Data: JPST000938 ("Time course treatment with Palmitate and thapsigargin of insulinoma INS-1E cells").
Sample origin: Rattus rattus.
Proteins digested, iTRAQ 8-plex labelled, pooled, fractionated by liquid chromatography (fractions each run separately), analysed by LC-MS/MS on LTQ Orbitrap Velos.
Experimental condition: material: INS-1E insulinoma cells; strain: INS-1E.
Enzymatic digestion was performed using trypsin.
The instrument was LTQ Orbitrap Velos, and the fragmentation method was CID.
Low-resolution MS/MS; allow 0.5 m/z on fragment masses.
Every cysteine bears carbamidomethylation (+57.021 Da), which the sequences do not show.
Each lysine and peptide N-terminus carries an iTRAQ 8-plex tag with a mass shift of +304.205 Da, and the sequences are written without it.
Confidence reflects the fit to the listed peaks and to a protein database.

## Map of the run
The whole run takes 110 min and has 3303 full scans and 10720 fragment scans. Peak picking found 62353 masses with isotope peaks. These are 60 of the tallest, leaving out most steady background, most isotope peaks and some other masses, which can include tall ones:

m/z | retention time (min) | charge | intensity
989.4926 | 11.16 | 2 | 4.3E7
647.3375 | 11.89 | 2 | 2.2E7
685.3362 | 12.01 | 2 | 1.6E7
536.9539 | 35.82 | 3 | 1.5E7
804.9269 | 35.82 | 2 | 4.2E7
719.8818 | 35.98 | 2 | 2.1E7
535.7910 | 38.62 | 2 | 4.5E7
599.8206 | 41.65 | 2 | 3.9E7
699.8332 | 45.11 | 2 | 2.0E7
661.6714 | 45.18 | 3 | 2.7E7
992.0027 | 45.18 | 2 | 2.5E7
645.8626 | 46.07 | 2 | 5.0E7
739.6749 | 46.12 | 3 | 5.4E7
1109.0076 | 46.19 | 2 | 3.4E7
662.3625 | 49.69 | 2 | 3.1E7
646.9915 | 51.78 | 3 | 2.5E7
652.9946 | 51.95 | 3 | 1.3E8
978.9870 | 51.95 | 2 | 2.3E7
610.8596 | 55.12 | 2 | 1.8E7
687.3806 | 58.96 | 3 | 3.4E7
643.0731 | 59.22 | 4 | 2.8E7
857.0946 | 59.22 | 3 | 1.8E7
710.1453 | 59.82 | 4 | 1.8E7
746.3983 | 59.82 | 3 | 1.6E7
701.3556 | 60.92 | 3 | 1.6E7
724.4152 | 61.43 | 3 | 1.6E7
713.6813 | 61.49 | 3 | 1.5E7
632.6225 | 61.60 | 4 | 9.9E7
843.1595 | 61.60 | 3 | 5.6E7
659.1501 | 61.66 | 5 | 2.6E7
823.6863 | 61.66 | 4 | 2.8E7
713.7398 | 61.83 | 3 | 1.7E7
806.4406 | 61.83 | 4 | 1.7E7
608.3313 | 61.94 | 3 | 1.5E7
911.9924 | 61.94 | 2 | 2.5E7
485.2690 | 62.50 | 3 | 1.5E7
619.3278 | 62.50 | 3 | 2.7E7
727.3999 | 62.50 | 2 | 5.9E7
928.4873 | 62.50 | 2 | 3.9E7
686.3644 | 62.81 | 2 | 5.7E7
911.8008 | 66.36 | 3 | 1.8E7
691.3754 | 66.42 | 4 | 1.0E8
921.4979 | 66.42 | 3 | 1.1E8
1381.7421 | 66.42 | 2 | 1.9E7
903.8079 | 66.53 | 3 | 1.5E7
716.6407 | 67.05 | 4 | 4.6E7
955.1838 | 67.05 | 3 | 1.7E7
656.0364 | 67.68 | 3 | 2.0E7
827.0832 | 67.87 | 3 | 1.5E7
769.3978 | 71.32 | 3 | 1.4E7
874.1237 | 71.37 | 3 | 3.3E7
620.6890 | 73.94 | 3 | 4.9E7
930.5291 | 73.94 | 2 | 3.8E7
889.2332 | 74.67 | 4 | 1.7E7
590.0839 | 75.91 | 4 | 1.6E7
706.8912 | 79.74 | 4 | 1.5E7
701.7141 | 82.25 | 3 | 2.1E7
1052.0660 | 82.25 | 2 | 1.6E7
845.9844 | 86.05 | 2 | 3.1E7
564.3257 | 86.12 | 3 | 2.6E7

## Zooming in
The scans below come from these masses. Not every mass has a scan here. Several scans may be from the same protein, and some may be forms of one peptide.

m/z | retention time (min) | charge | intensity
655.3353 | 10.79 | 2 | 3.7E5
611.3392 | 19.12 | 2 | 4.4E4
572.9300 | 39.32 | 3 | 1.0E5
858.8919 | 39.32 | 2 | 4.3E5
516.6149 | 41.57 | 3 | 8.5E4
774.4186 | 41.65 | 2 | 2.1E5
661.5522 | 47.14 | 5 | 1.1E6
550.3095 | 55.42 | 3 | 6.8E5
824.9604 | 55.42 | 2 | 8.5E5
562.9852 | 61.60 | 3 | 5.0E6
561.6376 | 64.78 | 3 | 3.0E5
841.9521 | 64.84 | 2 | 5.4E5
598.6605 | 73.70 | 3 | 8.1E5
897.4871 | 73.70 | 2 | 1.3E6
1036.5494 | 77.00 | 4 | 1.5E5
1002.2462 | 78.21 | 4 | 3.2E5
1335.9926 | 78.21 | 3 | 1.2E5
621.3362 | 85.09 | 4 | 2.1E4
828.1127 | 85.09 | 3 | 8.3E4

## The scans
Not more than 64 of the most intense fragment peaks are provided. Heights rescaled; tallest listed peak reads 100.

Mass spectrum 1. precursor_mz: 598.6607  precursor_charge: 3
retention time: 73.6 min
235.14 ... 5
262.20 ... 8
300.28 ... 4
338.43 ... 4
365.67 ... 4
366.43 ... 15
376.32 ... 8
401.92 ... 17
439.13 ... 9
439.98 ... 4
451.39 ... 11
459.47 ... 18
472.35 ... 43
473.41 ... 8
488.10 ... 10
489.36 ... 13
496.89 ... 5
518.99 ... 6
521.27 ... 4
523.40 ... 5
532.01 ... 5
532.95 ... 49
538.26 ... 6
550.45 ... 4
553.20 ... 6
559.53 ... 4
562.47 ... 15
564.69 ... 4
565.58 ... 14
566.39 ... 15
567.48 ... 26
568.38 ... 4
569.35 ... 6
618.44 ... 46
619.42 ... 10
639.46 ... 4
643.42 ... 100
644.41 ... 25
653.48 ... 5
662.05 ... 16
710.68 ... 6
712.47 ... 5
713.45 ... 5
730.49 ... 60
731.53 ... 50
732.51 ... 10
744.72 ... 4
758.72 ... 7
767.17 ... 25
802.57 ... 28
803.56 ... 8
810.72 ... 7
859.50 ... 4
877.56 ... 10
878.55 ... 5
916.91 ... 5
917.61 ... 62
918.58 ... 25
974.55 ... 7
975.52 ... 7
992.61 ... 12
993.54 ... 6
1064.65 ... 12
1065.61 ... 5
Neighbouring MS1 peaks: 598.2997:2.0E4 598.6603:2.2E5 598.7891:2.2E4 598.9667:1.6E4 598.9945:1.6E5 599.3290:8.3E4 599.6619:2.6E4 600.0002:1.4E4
Candidates:
1) ALEIADFSGNPLSR [99%]
Source protein: Scribble planar cell polarity protein (Scrib, A0ABK0LKA1, Rattus norvegicus)
Peak identities:
- 262.20: y2
- 472.35: y4
- 643.42: y6
- 730.49: y7
- 365.67: y7++
- 877.56: y8
- 439.13: y8++
- 992.61: y9
- 496.89: y9++
- 376.32: b1
- 489.36: b2
- 618.44: b3
- 802.57: b5
- 401.92: b5++
- 917.61: b6
- 459.47: b6++
- 1064.65: b7
- 532.95: b7++
- 662.05: b10++
- 767.17: b12++
- 569.35: y5-NH3
- 712.47: y7-H2O
- 859.50: y8-H2O
- 974.55: y9-H2O
- 567.48: b8-H2O++
- 473.41: y4 isotope
- 619.42: b3 isotope
- 644.41: y6 isotope
- 803.56: b5 isotope
- 878.55: y8 isotope
- 918.58: b6 isotope
- 993.54: y9 isotope
- 1065.61: b7 isotope

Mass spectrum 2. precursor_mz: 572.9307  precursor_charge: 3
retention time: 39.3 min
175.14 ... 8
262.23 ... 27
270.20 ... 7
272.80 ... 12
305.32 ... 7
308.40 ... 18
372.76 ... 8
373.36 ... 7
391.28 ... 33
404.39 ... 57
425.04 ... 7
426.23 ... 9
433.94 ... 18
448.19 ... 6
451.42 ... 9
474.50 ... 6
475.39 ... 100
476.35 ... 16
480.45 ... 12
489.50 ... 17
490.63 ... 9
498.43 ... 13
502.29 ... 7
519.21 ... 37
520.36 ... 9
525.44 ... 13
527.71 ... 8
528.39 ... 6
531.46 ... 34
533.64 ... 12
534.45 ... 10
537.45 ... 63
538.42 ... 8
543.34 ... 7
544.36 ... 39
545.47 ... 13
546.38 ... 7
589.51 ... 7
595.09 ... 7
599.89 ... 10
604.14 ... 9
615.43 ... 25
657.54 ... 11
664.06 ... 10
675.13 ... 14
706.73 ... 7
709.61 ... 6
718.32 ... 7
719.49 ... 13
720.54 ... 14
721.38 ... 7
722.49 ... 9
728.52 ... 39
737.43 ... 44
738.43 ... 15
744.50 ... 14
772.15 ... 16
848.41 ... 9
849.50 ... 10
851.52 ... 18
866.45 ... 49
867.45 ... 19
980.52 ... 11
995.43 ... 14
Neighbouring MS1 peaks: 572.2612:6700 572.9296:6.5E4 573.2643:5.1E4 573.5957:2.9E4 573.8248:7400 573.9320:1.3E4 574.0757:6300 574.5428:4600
Candidates:
1) ETDSEMNSQESR [90%]
Source protein: Nonsense-mediated mRNA decay factor (Smg5, E9PU03, Rattus norvegicus)
Peak identities:
- 175.14: y1
- 262.23: y2
- 391.28: y3
- 519.21: y4
- 720.54: y6
- 851.52: y7
- 426.23: y7++
- 980.52: y8
- 737.43: b4
- 866.45: b5
- 599.89: b8++
- 664.06: b9++
- 728.52: b10++
- 772.15: b11++
- 373.36: y3-H2O
- 502.29: y4-NH3
- 525.44: y9-H2O++
- 848.41: b5-H2O
- 719.49: b4-H2O or b10-H2O++
- 520.36: y4 isotope
- 721.38: y6 isotope
- 738.43: b4 isotope
- 867.45: b5 isotope

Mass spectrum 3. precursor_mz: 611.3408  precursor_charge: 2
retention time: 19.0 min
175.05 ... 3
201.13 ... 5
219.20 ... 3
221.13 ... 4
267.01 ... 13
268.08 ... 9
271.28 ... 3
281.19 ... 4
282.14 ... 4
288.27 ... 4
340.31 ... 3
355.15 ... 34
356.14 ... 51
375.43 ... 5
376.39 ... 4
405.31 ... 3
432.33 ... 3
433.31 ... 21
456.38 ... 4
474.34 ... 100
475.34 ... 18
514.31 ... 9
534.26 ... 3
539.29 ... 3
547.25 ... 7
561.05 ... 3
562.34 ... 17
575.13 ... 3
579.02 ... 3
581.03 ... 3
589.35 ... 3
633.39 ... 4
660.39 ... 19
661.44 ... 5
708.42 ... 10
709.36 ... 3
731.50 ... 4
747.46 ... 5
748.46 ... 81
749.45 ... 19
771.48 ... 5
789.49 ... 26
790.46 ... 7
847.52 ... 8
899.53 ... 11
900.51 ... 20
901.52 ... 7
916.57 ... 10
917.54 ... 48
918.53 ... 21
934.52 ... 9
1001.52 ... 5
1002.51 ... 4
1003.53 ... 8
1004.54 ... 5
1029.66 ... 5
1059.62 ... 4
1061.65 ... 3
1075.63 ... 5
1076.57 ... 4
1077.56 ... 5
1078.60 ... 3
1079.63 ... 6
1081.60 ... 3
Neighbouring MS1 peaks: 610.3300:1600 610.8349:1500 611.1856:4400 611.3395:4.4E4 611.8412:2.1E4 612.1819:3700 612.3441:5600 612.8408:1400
Candidates:
1) QEADVSIR [99%]
Source protein: Nibrin (Nbn, Q9JIL9, Rattus norvegicus)
Peak identities:
- 175.05: y1
- 288.27: y2
- 474.34: y4
- 589.35: y5
- 660.39: y6
- 789.49: y7
- 433.31: b1
- 562.34: b2
- 633.39: b3
- 748.46: b4
- 847.52: b5
- 934.52: b6
- 271.28: y2-NH3
- 456.38: y4-H2O
- 771.48: y7-H2O
- 916.57: b6-H2O
- 917.54: b6-NH3
- 1029.66: b7-H2O
- 405.31: a1
- 534.26: a2
- 475.34: y4 isotope
- 661.44: y6 isotope
- 749.45: b4 isotope
- 790.46: y7 isotope
- 918.53: b6-NH3 isotope

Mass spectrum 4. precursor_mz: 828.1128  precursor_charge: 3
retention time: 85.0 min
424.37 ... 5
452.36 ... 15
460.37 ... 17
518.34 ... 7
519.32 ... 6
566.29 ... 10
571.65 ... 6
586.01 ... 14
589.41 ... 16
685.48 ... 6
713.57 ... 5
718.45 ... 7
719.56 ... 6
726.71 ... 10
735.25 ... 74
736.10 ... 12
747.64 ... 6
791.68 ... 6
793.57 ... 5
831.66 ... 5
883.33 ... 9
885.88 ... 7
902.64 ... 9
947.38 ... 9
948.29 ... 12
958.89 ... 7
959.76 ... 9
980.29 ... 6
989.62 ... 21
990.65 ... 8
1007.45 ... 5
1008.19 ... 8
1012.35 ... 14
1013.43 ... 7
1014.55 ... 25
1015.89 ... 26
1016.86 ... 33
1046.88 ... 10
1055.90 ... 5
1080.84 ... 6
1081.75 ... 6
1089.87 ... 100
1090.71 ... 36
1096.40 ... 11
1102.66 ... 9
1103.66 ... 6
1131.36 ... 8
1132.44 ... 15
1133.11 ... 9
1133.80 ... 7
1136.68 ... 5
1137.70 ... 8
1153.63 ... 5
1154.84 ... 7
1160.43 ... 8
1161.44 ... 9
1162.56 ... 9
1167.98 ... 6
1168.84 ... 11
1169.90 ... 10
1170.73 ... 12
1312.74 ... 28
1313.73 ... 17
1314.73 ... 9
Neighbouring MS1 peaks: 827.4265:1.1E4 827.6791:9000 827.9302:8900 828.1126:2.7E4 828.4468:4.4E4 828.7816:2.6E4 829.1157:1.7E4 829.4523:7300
Candidates:
1) FNFDADRPLLSALEESVVR [99%]
Source protein: Nonsense-mediated mRNA decay factor (Smg5, E9PU03, Rattus norvegicus)
Peak identities:
- 460.37: y4
- 589.41: y5
- 718.45: y6
- 831.66: y7
- 902.64: y8
- 989.62: y9
- 1102.66: y10
- 1312.74: y12
- 735.25: y13++
- 452.36: b1
- 566.29: b2
- 713.57: b3
- 1014.55: b6
- 1170.73: b7
- 586.01: b7++
- 747.64: b10++
- 883.33: b13++
- 1012.35: b15++
- 1055.90: b16++
- 1154.84: b18++
- 1153.63: b7-NH3
- 424.37: a1
- 685.48: a3
- 990.65: y9 isotope
- 1103.66: y10 isotope
- 1313.73: y12 isotope

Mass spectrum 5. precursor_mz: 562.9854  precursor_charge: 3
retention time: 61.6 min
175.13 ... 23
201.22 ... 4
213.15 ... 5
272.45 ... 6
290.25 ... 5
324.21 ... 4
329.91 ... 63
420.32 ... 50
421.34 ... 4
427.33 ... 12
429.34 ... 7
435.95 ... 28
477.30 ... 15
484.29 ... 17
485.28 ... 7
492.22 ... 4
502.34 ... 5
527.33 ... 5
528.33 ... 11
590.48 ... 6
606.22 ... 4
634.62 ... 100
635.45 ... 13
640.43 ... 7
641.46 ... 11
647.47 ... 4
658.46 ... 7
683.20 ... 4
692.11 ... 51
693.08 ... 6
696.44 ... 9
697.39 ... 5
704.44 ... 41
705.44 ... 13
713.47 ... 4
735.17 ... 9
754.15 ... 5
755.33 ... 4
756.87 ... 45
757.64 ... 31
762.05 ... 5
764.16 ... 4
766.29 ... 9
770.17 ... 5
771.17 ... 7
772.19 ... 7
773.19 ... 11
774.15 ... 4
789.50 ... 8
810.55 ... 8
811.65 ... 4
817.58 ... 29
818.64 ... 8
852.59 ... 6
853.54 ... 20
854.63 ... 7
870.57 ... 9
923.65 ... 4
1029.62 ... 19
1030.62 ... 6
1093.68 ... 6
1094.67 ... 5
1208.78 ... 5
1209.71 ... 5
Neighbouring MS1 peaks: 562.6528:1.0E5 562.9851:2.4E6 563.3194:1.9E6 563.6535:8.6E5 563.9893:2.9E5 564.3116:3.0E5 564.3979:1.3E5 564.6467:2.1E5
Candidates:
1) DGLGGLPDIVRDR [99%]
Source protein: Ubiquitin carboxyl-terminal hydrolase (Usp5, A6ILL7, Rattus norvegicus)
Peak identities:
- 175.13: y1
- 290.25: y2
- 658.46: y5
- 329.91: y5++
- 870.57: y7
- 435.95: y7++
- 634.62: y12++
- 420.32: b1
- 477.30: b2
- 590.48: b3
- 647.47: b4
- 704.44: b5
- 817.58: b6
- 1029.62: b8
- 756.87: b12++
- 429.34: y3-NH3
- 527.33: y4-H2O
- 528.33: y4-NH3
- 640.43: y5-H2O
- 641.46: y5-NH3
- 853.54: y7-NH3
- 789.50: a6
- 421.34: b1 isotope
- 705.44: b5 isotope
- 818.64: b6 isotope
- 854.63: y7-NH3 isotope
- 1030.62: b8 isotope

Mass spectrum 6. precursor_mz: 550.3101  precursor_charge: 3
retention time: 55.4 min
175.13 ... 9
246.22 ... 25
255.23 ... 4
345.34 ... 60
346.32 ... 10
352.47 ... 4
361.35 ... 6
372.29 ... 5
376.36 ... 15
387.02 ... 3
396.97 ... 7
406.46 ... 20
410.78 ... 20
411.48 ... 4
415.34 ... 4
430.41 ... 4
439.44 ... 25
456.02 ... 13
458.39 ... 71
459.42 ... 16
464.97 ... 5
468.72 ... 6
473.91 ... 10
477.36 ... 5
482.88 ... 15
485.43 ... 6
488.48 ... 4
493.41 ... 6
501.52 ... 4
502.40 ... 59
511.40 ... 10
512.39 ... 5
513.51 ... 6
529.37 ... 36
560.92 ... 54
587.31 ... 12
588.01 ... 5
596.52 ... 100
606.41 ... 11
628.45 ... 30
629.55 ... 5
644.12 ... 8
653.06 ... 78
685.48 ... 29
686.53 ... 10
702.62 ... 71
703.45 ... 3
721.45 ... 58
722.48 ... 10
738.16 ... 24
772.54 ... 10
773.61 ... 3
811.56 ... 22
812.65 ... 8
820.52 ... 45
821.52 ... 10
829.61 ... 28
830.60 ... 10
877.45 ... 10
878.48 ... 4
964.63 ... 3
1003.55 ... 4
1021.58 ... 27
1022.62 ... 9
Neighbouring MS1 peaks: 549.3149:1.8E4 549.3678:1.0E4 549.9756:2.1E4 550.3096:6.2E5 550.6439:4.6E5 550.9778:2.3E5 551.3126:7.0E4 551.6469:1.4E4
Candidates:
1) ATEDVGSGVALVAR [99%]
Source protein: N-acetylglucosamine-6-phosphate deacetylase (Amdhd2, Q5BJY6, Rattus norvegicus)
Peak identities:
- 175.13: y1
- 246.22: y2
- 345.34: y3
- 458.39: y4
- 529.37: y5
- 628.45: y6
- 685.48: y7
- 772.54: y8
- 387.02: y8++
- 829.61: y9
- 415.34: y9++
- 464.97: y10++
- 376.36: b1
- 477.36: b2
- 606.41: b3
- 721.45: b4
- 820.52: b5
- 410.78: b5++
- 877.45: b6
- 439.44: b6++
- 964.63: b7
- 482.88: b7++
- 1021.58: b8
- 560.92: b9++
- 596.52: b10++
- 653.06: b11++
- 702.62: b12++
- 738.16: b13++
- 811.56: y9-H2O
- 406.46: y9-H2O++
- 456.02: y10-H2O++
- 513.51: y11-H2O++
- 473.91: b7-H2O++
- 1003.55: b8-H2O
- 502.40: b8-H2O++
- 644.12: b11-H2O++
- 511.40: b8++ or y5-H2O
- 587.31: y12++ or b10-H2O++
- 459.42: y4 isotope
- 629.55: y6 isotope
- 686.53: y7 isotope
- 722.48: b4 isotope
- 773.61: y8 isotope
- 812.65: y9-H2O isotope
- 821.52: b5 isotope
- 830.60: y9 isotope
- 878.48: b6 isotope
- 1022.62: b8 isotope

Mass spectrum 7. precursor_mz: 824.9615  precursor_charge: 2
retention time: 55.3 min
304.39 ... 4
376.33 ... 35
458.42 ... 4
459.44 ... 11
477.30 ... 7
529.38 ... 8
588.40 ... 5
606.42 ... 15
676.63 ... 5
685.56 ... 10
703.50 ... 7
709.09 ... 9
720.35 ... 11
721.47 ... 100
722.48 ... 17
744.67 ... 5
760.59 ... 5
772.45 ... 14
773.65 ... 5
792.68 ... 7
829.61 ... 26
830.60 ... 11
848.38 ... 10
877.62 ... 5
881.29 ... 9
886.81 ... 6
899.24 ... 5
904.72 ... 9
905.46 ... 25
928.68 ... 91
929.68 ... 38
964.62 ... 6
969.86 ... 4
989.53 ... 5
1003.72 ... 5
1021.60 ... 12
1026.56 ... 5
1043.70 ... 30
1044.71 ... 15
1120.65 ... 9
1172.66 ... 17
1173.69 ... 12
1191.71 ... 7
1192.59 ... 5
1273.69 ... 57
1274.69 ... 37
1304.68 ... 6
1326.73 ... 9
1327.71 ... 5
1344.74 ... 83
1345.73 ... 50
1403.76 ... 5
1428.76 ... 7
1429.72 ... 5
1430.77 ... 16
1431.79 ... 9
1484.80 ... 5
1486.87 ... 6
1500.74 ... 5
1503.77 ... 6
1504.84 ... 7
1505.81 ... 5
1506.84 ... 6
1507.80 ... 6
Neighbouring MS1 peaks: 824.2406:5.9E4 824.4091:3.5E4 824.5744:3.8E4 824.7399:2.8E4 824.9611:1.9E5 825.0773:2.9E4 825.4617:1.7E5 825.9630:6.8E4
The same neutral mass as scan 6, in a different charge state and at about the same time. Shared peaks include scan 6's b6, b7, b8, y4, y5, y7, y8 and y9.
Candidates:
1) ATEDVGSGVALVAR [99%]
Source protein: N-acetylglucosamine-6-phosphate deacetylase (Amdhd2, Q5BJY6, Rattus norvegicus)
Peak identities:
- 458.42: y4
- 529.38: y5
- 685.56: y7
- 772.45: y8
- 829.61: y9
- 928.68: y10
- 1043.70: y11
- 1172.66: y12
- 1273.69: y13
- 376.33: b1
- 477.30: b2
- 606.42: b3
- 721.47: b4
- 877.62: b6
- 964.62: b7
- 1021.60: b8
- 1120.65: b9
- 1191.71: b10
- 1304.68: b11
- 1403.76: b12
- 1026.56: y11-NH3
- 459.44: b2-H2O
- 588.40: b3-H2O
- 703.50: b4-H2O
- 1003.72: b8-H2O
- 722.48: b4 isotope
- 773.65: y8 isotope
- 830.60: y9 isotope
- 929.68: y10 isotope
- 1044.71: y11 isotope
- 1192.59: b10 isotope
- 1274.69: y13 isotope

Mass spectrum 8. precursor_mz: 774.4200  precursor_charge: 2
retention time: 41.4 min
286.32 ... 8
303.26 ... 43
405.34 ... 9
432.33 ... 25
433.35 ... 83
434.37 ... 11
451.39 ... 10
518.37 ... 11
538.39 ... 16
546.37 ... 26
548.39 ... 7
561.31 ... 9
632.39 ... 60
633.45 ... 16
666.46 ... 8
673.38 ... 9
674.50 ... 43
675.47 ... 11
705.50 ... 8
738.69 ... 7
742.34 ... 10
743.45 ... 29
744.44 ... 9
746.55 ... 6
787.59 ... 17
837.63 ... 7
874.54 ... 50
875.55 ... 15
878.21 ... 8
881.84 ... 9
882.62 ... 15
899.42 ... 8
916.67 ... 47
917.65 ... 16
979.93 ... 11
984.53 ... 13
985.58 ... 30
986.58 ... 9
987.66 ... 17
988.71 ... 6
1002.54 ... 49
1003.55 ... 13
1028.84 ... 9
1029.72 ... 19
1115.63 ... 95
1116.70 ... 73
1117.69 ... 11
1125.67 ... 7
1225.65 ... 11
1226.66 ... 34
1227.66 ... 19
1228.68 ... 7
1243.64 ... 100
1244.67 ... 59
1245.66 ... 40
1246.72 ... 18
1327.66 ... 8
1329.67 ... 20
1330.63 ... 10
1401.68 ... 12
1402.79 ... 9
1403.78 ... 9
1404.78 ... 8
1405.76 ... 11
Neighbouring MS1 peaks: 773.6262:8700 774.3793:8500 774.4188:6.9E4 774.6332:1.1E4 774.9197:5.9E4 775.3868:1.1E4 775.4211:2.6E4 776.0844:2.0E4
Candidates:
1) QLQLEAEEQR [99%]
Source protein: Leucine rich repeat containing 47 (Lrrc47, F1LT49, Rattus norvegicus)
Peak identities:
- 303.26: y2
- 432.33: y3
- 561.31: y4
- 632.39: y5
- 874.54: y7
- 1002.54: y8
- 1115.63: y9
- 433.35: b1
- 546.37: b2
- 674.50: b3
- 787.59: b4
- 916.67: b5
- 987.66: b6
- 286.32: y2-NH3
- 743.45: y6-H2O
- 984.53: y8-H2O
- 985.58: y8-NH3
- 405.34: a1
- 518.37: a2
- 434.37: b1 isotope
- 633.45: y5 isotope
- 675.47: b3 isotope
- 875.55: y7 isotope
- 917.65: b5 isotope
- 986.58: y8-NH3 isotope
- 988.71: b6 isotope
- 1003.55: y8 isotope

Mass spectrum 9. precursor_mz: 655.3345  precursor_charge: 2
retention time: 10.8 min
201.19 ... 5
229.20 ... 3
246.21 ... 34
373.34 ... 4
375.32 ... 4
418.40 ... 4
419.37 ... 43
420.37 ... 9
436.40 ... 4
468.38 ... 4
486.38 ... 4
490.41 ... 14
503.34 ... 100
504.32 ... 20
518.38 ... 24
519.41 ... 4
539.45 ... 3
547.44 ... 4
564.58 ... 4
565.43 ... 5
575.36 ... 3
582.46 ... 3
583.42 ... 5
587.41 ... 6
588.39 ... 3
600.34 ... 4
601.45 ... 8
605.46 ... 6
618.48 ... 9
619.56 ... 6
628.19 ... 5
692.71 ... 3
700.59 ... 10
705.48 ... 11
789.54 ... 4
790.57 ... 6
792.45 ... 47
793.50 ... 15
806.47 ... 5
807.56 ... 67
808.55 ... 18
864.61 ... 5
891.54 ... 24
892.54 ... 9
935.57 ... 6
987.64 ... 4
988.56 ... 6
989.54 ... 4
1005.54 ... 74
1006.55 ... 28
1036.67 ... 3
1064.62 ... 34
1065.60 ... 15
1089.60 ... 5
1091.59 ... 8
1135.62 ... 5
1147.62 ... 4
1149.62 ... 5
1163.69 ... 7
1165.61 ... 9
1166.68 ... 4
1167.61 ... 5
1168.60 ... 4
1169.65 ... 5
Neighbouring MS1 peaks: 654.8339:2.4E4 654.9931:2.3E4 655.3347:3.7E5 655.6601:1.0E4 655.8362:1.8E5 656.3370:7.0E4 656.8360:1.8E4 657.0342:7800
Candidates:
1) NVSSDGAEAR [99%]
Source protein: Splicing regulator ARVCF (Arvcf, B4F7F3, Rattus norvegicus)
Peak identities:
- 246.21: y2
- 375.32: y3
- 503.34: y5
- 618.48: y6
- 705.48: y7
- 792.45: y8
- 891.54: y9
- 419.37: b1
- 518.38: b2
- 605.46: b3
- 807.56: b5
- 864.61: b6
- 935.57: b7
- 1064.62: b8
- 1135.62: b9
- 229.20: y2-NH3
- 486.38: y5-NH3
- 600.34: y6-H2O
- 601.45: y6-NH3
- 587.41: b3-H2O
- 789.54: b5-H2O
- 790.57: b5-NH3
- 490.41: a2
- 420.37: b1 isotope
- 504.32: y5 isotope
- 519.41: b2 isotope
- 793.50: y8 isotope
- 808.55: b5 isotope
- 892.54: y9 isotope
- 1065.60: b8 isotope

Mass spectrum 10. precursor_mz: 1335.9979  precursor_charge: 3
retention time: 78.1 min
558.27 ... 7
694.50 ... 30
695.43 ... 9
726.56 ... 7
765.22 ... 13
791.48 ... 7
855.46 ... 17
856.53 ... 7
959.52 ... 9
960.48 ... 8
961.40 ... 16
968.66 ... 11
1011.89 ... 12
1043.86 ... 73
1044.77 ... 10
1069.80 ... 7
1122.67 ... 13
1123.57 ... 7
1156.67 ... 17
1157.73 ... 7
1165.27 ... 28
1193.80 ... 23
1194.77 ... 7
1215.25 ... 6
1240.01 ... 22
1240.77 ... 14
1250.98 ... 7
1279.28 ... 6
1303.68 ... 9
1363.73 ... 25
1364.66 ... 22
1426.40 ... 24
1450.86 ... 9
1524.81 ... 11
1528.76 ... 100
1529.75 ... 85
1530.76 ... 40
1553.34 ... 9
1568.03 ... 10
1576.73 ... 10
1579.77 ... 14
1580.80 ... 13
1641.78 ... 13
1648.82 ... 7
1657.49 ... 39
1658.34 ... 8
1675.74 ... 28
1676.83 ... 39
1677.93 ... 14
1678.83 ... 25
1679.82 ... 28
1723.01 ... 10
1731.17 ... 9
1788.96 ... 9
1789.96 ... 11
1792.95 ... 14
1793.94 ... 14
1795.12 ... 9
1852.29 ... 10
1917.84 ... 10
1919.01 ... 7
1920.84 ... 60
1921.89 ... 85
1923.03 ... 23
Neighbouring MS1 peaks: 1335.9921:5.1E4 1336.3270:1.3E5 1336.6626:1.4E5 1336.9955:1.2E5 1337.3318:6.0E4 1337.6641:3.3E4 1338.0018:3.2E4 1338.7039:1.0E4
Candidates:
1) NQFPPAYAGISEVNQPAELM(+15.99)PQFSTIEYM(+15.99)IQR [99%]
Source protein: Protein transport protein SEC23 (Sec23b, A0A8I5ZKS5, Rattus norvegicus)
Peak identities:
- 726.56: y5
- 855.46: y6
- 968.66: y7
- 1156.67: y9
- 1303.68: y10
- 1528.76: y12
- 765.22: y12++
- 1675.74: y13
- 1788.96: y14
- 1917.84: y15
- 1043.86: y17++
- 694.50: b3
- 791.48: b4
- 959.52: b6
- 1122.67: b7
- 1193.80: b8
- 1363.73: b10
- 1450.86: b11
- 1579.77: b12
- 1678.83: b13
- 1792.95: b14
- 1920.84: b15
- 1240.01: b20++
- 1576.73: b26++
- 1852.29: b30++
- 695.43: b3 isotope
- 856.53: y6 isotope
- 1123.57: b7 isotope
- 1157.73: y9 isotope
- 1194.77: b8 isotope
- 1364.66: b10 isotope
- 1529.75: y12 isotope
- 1580.80: b12 isotope
- 1679.82: b13 isotope
- 1789.96: y14 isotope
- 1793.94: b14 isotope
- 1919.01: y15 isotope
- 1921.89: b15 isotope

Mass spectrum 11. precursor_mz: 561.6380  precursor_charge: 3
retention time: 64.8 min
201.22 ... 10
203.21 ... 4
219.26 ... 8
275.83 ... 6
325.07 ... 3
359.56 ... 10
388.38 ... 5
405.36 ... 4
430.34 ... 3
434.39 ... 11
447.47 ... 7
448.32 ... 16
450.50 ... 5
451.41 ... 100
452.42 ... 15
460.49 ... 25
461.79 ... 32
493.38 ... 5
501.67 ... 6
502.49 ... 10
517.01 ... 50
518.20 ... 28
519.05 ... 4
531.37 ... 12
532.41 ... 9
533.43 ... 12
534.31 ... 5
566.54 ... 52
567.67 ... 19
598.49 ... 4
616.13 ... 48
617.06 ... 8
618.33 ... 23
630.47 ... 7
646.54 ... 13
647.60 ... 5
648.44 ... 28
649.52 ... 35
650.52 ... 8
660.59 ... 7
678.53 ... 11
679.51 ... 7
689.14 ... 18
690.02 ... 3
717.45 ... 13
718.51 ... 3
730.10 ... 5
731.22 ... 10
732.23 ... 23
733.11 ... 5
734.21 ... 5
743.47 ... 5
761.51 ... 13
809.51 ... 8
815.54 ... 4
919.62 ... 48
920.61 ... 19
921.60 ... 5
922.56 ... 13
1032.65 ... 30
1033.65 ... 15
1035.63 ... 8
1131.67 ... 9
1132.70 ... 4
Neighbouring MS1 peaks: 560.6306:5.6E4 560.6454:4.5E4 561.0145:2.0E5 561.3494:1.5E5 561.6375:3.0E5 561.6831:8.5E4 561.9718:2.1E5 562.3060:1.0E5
Candidates:
1) EFNNLLVTGTDR [90%]
Source protein: PTPRF interacting protein alpha 1 (Ppfia1, A0A0G2K3L9, Rattus norvegicus)
Peak identities:
- 448.32: y4
- 648.44: y6
- 325.07: y6++
- 761.51: y7
- 434.39: b1
- 809.51: b4
- 922.56: b5
- 461.79: b5++
- 1035.63: b6
- 618.33: b8++
- 430.34: y4-H2O
- 531.37: y5-H2O
- 630.47: y6-H2O
- 743.47: y7-H2O
- 678.53: b3-NH3

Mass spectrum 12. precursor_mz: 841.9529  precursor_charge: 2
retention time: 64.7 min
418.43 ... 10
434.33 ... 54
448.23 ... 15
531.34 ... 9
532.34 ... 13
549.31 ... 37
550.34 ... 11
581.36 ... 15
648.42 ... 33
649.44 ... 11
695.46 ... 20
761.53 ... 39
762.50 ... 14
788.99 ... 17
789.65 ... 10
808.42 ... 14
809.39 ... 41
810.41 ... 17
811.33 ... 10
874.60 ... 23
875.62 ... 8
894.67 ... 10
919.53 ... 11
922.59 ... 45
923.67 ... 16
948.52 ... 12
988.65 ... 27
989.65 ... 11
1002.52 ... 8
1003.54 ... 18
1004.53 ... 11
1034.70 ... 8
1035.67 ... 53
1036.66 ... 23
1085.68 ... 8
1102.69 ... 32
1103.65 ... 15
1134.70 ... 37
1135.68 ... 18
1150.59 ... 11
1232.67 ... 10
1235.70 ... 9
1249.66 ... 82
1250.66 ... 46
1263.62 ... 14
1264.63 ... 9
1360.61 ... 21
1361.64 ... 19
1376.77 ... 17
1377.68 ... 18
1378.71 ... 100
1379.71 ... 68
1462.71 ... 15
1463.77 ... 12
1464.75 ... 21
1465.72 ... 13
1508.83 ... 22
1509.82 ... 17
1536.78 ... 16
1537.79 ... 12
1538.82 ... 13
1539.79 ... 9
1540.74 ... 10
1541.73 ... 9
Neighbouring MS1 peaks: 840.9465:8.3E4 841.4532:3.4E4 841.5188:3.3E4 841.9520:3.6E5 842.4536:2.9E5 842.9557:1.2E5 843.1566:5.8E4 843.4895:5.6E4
Same neutral mass as scan 11, in a different charge state and at about the same time. Shared peaks include that scan's b1, b4, b5, b6, y4, y6 and y7.
Candidates:
1) EFNNLLVTGTDR [99%]
Source protein: PTPRF interacting protein alpha 1 (Ppfia1, A0A0G2K3L9, Rattus norvegicus)
Peak identities:
- 448.23: y4
- 549.31: y5
- 648.42: y6
- 761.53: y7
- 874.60: y8
- 988.65: y9
- 1102.69: y10
- 1249.66: y11
- 434.33: b1
- 581.36: b2
- 695.46: b3
- 809.39: b4
- 922.59: b5
- 1035.67: b6
- 1134.70: b7
- 1235.70: b8
- 1508.83: b11
- 531.34: y5-H2O
- 532.34: y5-NH3
- 1085.68: y10-NH3
- 1232.67: y11-NH3
- 1376.77: b10-NH3
- 894.67: a5
- 550.34: y5 isotope
- 649.44: y6 isotope
- 762.50: y7 isotope
- 810.41: b4 isotope
- 875.62: y8 isotope
- 923.67: b5 isotope
- 989.65: y9 isotope
- 1036.66: b6 isotope
- 1103.65: y10 isotope
- 1135.68: b7 isotope
- 1250.66: y11 isotope
- 1377.68: b10-NH3 isotope
- 1509.82: b11 isotope

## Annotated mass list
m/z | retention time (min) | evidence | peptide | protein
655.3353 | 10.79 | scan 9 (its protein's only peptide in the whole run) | NVSSDGAEAR | Arvcf (rests on one peptide)
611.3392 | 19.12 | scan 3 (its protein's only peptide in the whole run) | QEADVSIR | Nbn (rests on one peptide)
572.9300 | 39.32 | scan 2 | ETDSEMNSQESR | Smg5
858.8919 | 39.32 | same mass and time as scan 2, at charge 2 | ETDSEMNSQESR | Smg5
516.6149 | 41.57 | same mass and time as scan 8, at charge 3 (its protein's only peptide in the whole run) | QLQLEAEEQR | Lrrc47 (rests on one peptide)
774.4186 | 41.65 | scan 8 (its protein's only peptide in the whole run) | QLQLEAEEQR | Lrrc47 (rests on one peptide)
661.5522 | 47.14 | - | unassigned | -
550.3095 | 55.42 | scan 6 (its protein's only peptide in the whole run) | ATEDVGSGVALVAR | Amdhd2 (rests on one peptide)
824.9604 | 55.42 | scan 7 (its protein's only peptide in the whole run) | ATEDVGSGVALVAR | Amdhd2 (rests on one peptide)
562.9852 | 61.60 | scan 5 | DGLGGLPDIVRDR | Usp5
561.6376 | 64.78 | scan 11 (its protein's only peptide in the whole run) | EFNNLLVTGTDR | Ppfia1 (rests on one peptide)
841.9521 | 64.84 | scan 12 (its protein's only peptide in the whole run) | EFNNLLVTGTDR | Ppfia1 (rests on one peptide)
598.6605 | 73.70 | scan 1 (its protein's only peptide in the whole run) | ALEIADFSGNPLSR | Scrib (rests on one peptide)
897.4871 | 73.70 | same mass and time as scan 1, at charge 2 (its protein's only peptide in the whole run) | ALEIADFSGNPLSR | Scrib (rests on one peptide)
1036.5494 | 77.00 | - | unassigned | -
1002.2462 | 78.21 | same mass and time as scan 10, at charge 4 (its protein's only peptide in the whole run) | NQFPPAYAGISEVNQPAELM(+15.99)PQFSTIEYM(+15.99)IQR | Sec23b (rests on one peptide)
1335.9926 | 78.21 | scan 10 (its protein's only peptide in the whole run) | NQFPPAYAGISEVNQPAELM(+15.99)PQFSTIEYM(+15.99)IQR | Sec23b (rests on one peptide)
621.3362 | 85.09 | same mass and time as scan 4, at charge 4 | FNFDADRPLLSALEESVVR | Smg5
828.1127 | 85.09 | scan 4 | FNFDADRPLLSALEESVVR | Smg5

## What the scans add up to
- Scans 2 and 4: 2 peptides of Nonsense-mediated mRNA decay factor (Smg5, E9PU03, Rattus norvegicus). These scans cover residues 512-523 and 748-766 of its 1010 residues.